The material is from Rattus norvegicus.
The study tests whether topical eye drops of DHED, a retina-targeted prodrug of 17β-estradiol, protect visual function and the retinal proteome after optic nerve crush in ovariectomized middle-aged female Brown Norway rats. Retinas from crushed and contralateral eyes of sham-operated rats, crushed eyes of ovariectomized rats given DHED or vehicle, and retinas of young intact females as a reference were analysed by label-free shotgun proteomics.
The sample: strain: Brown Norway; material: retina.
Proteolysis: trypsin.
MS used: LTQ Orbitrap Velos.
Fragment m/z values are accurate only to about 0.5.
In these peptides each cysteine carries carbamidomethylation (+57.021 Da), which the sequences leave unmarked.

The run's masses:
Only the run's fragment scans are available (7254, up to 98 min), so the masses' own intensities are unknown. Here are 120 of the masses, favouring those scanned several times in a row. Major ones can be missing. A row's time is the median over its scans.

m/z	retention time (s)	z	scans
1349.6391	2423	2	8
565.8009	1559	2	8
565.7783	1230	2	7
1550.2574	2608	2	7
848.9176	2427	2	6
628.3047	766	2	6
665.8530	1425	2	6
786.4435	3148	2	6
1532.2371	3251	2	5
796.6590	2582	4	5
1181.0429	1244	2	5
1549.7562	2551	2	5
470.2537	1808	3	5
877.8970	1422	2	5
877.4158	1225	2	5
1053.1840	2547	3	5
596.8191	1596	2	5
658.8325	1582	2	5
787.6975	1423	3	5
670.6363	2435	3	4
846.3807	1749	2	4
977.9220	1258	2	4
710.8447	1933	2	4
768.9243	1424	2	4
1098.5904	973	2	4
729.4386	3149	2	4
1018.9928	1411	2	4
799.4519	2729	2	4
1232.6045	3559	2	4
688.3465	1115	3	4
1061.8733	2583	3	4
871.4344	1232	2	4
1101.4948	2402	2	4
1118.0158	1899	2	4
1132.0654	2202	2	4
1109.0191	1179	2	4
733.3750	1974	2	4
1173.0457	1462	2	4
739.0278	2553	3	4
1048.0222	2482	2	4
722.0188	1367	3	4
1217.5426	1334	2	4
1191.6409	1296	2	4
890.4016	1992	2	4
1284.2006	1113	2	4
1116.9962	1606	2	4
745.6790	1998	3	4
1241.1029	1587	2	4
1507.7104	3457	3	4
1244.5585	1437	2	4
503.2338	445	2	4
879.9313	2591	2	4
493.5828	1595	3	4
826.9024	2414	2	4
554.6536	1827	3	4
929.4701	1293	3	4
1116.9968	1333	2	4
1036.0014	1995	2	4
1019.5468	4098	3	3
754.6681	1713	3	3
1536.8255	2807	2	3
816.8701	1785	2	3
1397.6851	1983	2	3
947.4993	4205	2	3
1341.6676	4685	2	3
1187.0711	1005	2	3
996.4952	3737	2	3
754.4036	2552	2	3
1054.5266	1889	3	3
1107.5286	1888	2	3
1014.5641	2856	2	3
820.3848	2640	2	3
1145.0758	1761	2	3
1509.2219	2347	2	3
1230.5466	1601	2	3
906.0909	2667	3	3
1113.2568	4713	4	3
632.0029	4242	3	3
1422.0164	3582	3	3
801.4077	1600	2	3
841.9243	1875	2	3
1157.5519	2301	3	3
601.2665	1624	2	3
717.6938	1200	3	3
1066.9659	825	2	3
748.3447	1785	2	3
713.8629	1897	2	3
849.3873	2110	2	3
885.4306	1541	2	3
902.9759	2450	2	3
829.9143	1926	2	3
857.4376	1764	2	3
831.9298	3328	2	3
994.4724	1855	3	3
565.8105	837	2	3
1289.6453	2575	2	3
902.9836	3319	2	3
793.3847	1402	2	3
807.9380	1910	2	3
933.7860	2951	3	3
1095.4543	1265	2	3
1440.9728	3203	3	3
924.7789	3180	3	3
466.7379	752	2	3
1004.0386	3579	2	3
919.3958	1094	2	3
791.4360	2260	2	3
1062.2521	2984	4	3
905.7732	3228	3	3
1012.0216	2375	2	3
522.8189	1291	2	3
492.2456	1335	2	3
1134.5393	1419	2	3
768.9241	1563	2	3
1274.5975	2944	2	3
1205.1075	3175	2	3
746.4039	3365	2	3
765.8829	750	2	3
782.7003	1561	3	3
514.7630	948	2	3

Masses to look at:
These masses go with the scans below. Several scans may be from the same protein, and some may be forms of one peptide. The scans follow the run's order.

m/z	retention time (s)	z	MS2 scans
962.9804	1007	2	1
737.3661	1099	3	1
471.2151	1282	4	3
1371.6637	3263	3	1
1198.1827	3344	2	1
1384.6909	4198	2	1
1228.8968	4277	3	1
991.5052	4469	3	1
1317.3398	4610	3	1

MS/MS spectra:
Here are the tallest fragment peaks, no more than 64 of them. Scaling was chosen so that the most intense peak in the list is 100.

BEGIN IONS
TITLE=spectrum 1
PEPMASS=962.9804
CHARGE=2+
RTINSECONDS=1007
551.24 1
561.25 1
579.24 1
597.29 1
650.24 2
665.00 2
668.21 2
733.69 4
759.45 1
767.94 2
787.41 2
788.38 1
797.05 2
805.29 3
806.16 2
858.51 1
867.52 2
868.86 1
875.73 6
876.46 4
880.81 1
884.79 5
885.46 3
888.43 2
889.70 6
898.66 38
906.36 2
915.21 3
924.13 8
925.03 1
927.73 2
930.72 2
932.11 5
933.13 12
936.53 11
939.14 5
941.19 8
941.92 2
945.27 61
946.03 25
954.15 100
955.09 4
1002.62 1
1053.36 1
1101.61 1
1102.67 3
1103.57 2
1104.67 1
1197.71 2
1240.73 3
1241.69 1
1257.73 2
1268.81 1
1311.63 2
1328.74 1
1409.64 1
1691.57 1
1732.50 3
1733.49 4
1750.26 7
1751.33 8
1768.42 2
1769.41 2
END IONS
Putative peptide: EWGSHAHTFQVQSVRR
Probability correct: 0.99
Labelled peaks: 665.00 -> y11^2+; 733.69 -> y12^2+; 898.66 -> y15^2+; 668.21 -> b6; 805.29 -> b7; 1102.67 -> y9-H2O; 1240.73 -> y10-NH3; 1311.63 -> y11-NH3; 787.41 -> b7-H2O; 954.15 -> precursor-H2O^2+; 788.38 -> b7-H2O M+1; 806.16 -> b7 M+1; 1241.69 -> y10-NH3 M+1

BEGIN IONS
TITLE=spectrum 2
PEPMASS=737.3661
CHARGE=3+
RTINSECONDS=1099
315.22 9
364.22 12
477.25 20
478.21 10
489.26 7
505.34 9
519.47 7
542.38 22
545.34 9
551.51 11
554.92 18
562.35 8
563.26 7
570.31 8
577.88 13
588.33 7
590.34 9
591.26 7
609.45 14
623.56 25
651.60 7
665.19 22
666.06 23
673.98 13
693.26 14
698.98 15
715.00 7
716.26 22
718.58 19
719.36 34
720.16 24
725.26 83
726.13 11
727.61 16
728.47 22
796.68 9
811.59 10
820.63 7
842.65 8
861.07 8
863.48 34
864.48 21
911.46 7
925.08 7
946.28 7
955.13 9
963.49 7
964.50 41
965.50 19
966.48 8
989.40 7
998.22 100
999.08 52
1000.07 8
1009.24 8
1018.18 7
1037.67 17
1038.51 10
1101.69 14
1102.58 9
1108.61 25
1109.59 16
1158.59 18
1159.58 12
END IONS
Putative peptide: HFREWGSHAHTFQVQSVR with an M+1 precursor
Probability correct: 0.99
Labelled peaks: 489.26 -> y4; 588.33 -> y5; 716.26 -> y6; 863.48 -> y7; 964.50 -> y8; 1101.69 -> y9; 551.51 -> y9^2+; 698.98 -> y12^2+; 727.61 -> y13^2+; 820.63 -> y14^2+; 570.31 -> b4; 1037.67 -> b8; 519.47 -> b8^2+; 1108.61 -> b9; 554.92 -> b9^2+; 623.56 -> b10^2+; 673.98 -> b11^2+; 861.07 -> b14^2+; 925.08 -> b15^2+; 1018.18 -> b17^2+; 542.38 -> a4 or y9-H2O^2+; 811.59 -> b13^2+ or y14-H2O^2+; 864.48 -> y7 M+1; 965.50 -> y8 M+1; 1038.51 -> b8 M+1; 1102.58 -> y9 M+1; 1109.59 -> b9 M+1

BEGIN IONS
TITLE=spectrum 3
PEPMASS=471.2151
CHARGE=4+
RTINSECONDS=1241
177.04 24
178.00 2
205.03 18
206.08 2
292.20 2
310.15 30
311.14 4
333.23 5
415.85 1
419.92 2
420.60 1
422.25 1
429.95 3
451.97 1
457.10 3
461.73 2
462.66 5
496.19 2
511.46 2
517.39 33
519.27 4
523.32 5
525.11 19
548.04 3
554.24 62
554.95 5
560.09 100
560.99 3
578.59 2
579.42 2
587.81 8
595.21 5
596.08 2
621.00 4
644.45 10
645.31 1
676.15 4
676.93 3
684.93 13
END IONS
Putative peptide: GFQYVLESDHHSGDYK
Probability correct: 0.99
Labelled peaks: 310.15 -> y2; 523.32 -> y9^2+; 587.81 -> y10^2+; 644.45 -> y11^2+; 517.39 -> y13^3+; 560.09 -> y14^3+; 205.03 -> b2; 333.23 -> b3; 496.19 -> b4; 595.21 -> b5; 462.66 -> b8^2+; 525.11 -> b14^3+; 684.93 -> y12-H2O^2+; 177.04 -> a2; 596.08 -> b5 M+1

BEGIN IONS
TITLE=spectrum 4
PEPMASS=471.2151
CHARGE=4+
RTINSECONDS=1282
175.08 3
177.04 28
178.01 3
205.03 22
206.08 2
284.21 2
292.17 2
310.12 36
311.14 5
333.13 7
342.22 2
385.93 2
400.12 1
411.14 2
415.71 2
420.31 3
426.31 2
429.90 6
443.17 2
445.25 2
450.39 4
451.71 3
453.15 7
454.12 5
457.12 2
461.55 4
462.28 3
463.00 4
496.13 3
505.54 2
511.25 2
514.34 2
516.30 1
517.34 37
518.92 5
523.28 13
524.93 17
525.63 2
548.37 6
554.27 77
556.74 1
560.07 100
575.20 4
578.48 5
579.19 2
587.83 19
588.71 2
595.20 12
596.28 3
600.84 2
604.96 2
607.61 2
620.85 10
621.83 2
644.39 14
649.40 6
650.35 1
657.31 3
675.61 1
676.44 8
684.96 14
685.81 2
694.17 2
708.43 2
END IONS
Same precursor as scan 3. The peaks in common include scan 3's b5, b14^3+, y2, y9^2+, y10^2+, y11^2+, y13^3+ and y14^3+.
Putative peptide: GFQYVLESDHHSGDYK
Probability correct: 0.99
Labelled peaks: 310.12 -> y2; 523.28 -> y9^2+; 587.83 -> y10^2+; 644.39 -> y11^2+; 517.34 -> y13^3+; 560.07 -> y14^3+; 205.03 -> b2; 333.13 -> b3; 496.13 -> b4; 595.20 -> b5; 708.43 -> b6; 657.31 -> b11^2+; 524.93 -> b14^3+; 684.96 -> y12-H2O^2+; 177.04 -> a2; 596.28 -> b5 M+1

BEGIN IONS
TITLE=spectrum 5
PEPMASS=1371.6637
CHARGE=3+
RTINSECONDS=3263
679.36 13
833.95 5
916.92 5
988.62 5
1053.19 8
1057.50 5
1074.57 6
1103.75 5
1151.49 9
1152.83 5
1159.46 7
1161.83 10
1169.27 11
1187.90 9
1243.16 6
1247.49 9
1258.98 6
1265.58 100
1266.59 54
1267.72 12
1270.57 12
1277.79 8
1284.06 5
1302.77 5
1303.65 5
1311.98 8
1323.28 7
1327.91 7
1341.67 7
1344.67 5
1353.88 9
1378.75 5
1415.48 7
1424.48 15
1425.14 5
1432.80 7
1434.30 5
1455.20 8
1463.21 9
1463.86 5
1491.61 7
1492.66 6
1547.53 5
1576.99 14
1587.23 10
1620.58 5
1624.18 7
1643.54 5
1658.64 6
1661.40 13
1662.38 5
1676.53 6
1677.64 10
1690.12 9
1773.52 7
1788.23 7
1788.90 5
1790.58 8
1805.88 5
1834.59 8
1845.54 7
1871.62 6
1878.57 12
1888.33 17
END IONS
Putative peptide: SYSGPQIDILIDQGKDDEFLSN[+0.9840]GQLLPDNFIAACTEK
Probability correct: 0.65
Lower-ranked matches: SYSGPQIDILIDQ[+0.9840]GKDDEFLSNGQLLPDNFIAACTEK [0.10]; SYSGPQIDILIDQGKDDEFLSNGQ[+0.9840]LLPDNFIAACTEK [0.10]; SYSGPQIDILIDQGKDDEFLSNGQLLPDNFIAACTEK with an M+1 precursor [0.10]
Labelled peaks, taking the likeliest candidate: 679.36 -> y6; 1265.58 -> y11; 1378.75 -> y12; 1491.61 -> y13; 1463.86 -> y26^2+; 1576.99 -> y28^2+; 1888.33 -> y34^2+; 1074.57 -> b10; 1161.83 -> b21^2+; 1311.98 -> b24^2+; 1424.48 -> b26^2+; 1661.40 -> b30^2+; 1788.90 -> b33^2+; 1151.49 -> y10-NH3; 1057.50 -> b10-NH3; 1247.49 -> b23^2+ or y11-H2O; 1266.59 -> y11 M+1; 1492.66 -> y13 M+1

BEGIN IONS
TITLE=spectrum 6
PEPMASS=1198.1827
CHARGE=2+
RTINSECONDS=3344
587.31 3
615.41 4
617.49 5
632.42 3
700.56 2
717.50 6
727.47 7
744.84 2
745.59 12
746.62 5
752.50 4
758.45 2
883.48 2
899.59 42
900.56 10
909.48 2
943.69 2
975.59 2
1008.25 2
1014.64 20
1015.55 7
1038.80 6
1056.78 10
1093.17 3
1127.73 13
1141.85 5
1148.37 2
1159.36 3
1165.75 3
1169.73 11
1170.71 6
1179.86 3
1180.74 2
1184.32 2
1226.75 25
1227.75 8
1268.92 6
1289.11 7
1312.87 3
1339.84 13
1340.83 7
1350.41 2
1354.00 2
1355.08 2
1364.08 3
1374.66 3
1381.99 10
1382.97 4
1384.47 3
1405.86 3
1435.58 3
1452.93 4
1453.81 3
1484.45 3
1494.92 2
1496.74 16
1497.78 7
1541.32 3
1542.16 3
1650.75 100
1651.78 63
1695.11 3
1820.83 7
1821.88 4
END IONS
Putative peptide: LYGIQGIPTLIVLDPQGEVITR
Probability correct: 0.99
Labelled peaks: 617.49 -> y5; 899.59 -> y8; 1014.64 -> y9; 1127.73 -> y10; 1226.75 -> y11; 1339.84 -> y12; 1452.93 -> y13; 1650.75 -> y15; 632.42 -> b6; 745.59 -> b7; 943.69 -> b9; 1056.78 -> b10; 1169.73 -> b11; 1268.92 -> b12; 1381.99 -> b13; 1496.74 -> b14; 615.41 -> b6-NH3; 727.47 -> b7-H2O; 1038.80 -> b10-H2O; 1364.08 -> b13-H2O; 717.50 -> a7; 746.62 -> b7 M+1; 900.56 -> y8 M+1; 1015.55 -> y9 M+1; 1170.71 -> b11 M+1; 1227.75 -> y11 M+1; 1340.83 -> y12 M+1; 1382.97 -> b13 M+1; 1453.81 -> y13 M+1; 1497.78 -> b14 M+1; 1651.78 -> y15 M+1

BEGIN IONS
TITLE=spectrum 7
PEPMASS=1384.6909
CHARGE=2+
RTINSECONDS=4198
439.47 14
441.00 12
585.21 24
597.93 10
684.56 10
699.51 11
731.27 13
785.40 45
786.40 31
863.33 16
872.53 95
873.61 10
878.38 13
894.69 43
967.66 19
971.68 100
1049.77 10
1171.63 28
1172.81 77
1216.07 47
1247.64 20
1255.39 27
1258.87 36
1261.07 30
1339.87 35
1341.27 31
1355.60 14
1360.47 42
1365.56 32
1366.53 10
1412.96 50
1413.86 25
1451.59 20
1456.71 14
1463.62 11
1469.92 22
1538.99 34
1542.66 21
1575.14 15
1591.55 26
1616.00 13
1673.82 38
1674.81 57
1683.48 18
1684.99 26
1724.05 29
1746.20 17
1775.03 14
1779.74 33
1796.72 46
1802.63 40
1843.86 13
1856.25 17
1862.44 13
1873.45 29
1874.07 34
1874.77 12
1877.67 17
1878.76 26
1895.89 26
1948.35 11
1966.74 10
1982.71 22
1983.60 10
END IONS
Putative peptide: VFQGNANYAENFIQSIVSTVEPALR with an M+1 precursor
Probability correct: 0.85
Labelled peaks: 585.21 -> y5; 684.56 -> y6; 785.40 -> y7; 872.53 -> y8; 971.68 -> y9; 1171.63 -> y11; 1412.96 -> y13; 1673.82 -> y15; 1802.63 -> y16; 1874.07 -> y17; 1261.07 -> y23^2+; 731.27 -> b7; 894.69 -> b8; 1355.60 -> b12; 1796.72 -> b16; 1895.89 -> b17; 1451.59 -> b13-NH3; 1878.76 -> b17-NH3; 873.61 -> y8 M+1; 1413.86 -> y13 M+1

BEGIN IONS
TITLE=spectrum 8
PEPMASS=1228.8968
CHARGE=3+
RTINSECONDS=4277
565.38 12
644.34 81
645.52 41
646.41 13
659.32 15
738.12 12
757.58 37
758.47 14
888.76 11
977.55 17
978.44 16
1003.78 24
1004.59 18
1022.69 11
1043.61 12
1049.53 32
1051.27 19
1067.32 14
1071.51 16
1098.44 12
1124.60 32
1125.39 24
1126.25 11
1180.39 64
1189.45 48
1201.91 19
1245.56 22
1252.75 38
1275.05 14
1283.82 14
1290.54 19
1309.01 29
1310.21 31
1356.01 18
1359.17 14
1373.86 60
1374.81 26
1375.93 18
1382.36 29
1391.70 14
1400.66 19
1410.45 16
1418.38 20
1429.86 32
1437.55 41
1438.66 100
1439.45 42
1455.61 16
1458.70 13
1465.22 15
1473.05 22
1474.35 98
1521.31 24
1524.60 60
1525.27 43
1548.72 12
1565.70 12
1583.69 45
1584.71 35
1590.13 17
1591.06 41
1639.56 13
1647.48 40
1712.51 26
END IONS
Putative peptide: CTEDMTAEELQQ[+0.9840]FFCQYGEVVDVFIPKPFR
Probability correct: 0.65
Lower-ranked matches: CTEDMTAEELQ[+0.9840]QFFCQYGEVVDVFIPKPFR [0.15]; CTEDMTAEELQQFFCQYGEVVDVFIPKPFR with an M+1 precursor [0.10]
Labelled peaks, taking the likeliest candidate: 644.34 -> y5; 757.58 -> y6; 1003.78 -> y8; 977.55 -> y16^2+; 1051.27 -> y17^2+; 1124.60 -> y18^2+; 1189.45 -> y19^2+; 1438.66 -> y23^2+; 1474.35 -> y24^2+; 1524.60 -> y25^2+; 1590.13 -> y26^2+; 1647.48 -> y27^2+; 1712.51 -> y28^2+; 738.12 -> b6; 1067.32 -> b9; 1180.39 -> b10; 1437.55 -> b12; 1521.31 -> b25^2+; 1290.54 -> b11-H2O; 1275.05 -> b21-H2O^2+; 1382.36 -> b23-H2O^2+; 1455.61 -> b24-H2O^2+; 645.52 -> y5 M+1; 758.47 -> y6 M+1; 1004.59 -> y8 M+1

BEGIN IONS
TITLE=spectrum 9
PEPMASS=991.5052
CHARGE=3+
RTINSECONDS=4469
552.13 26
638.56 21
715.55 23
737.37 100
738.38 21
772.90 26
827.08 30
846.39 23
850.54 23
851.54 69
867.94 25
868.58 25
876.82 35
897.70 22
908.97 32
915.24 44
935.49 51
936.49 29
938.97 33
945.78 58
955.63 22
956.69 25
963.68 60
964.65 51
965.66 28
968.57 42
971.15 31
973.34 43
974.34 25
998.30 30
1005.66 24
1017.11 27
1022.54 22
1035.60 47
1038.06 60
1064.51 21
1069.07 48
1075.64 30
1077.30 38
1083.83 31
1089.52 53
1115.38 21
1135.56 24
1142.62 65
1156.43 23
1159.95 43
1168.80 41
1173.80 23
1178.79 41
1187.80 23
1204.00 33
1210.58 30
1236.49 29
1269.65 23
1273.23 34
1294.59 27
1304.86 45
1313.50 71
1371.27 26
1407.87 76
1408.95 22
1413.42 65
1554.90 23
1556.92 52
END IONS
Putative peptide: AKYVMDVEEITPAIVETFVNDFLAEK with an M+1 precursor
Probability correct: 0.50
Labelled peaks: 935.49 -> y8; 897.70 -> y16^2+; 945.78 -> b17^2+; 1313.50 -> b23^2+; 1413.42 -> b25^2+; 1064.51 -> y9-H2O; 1294.59 -> y11-H2O; 715.55 -> b13-H2O^2+

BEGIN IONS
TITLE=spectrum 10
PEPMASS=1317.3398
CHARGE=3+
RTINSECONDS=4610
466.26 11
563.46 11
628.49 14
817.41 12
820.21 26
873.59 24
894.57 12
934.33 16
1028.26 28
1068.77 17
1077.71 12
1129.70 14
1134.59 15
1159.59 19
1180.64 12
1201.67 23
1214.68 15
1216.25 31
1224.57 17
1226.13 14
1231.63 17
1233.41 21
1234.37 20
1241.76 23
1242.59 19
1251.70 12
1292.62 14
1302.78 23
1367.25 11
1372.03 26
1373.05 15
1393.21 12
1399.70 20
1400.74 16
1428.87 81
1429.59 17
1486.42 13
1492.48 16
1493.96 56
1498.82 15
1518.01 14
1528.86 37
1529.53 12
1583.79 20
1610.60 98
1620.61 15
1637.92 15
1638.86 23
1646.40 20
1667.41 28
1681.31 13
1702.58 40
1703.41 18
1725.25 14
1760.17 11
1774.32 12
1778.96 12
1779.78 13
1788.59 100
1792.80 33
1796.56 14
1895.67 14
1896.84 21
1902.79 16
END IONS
Putative peptide: VFQGNANYAENFIQSIVSTVEPALRQEATLVVGGDGR
Probability correct: 0.99
Labelled peaks: 873.59 -> y9; 1201.67 -> y12; 1638.86 -> y16; 820.21 -> y16^2+; 934.33 -> y18^2+; 1028.26 -> y20^2+; 1077.71 -> y21^2+; 1134.59 -> y22^2+; 1241.76 -> y24^2+; 1372.03 -> y26^2+; 1428.87 -> y27^2+; 1528.86 -> y29^2+; 1610.60 -> y30^2+; 1667.41 -> y31^2+; 1702.58 -> y32^2+; 1760.17 -> y33^2+; 1788.59 -> y34^2+; 894.57 -> b8; 1646.40 -> b30^2+; 1774.32 -> b33^2+; 1068.77 -> y21-H2O^2+; 1778.96 -> b16-H2O; 1231.63 -> b23-H2O^2+; 1779.78 -> b16-H2O M+1

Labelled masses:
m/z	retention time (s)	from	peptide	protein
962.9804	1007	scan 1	EWGSHAHTFQVQSVRR	Cryba4
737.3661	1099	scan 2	HFREWGSHAHTFQVQSVR with an M+1 precursor	Cryba4
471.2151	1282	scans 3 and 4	GFQYVLESDHHSGDYK	Cryba4
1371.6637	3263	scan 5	SYSGPQIDILIDQGKDDEFLSN[+0.9840]GQLLPDNFIAACTEK (modification uncertain)	Esd
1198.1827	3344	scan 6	LYGIQGIPTLIVLDPQGEVITR	Nxn
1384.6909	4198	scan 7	VFQGNANYAENFIQSIVSTVEPALR with an M+1 precursor	Pgm1
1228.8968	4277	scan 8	CTEDMTAEELQQ[+0.9840]FFCQYGEVVDVFIPKPFR (modification uncertain)	Tardbp
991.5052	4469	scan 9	AKYVMDVEEITPAIVETFVNDFLAEK with an M+1 precursor (only a guess)	Nxn, if the peptide is right
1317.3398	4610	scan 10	VFQGNANYAENFIQSIVSTVEPALRQEATLVVGGDGR	Pgm1

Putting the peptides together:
- Scans 1, 2, 3 and 4: 3 peptides of Beta-crystallin A4 (Cryba4, P56374). These scans cover residues 159-193 of its 196 residues.
- Scans 7 and 10: 2 peptides of Phosphoglucomutase-1 (Pgm1, P38652). These scans cover residues 28-64 of its 562 residues.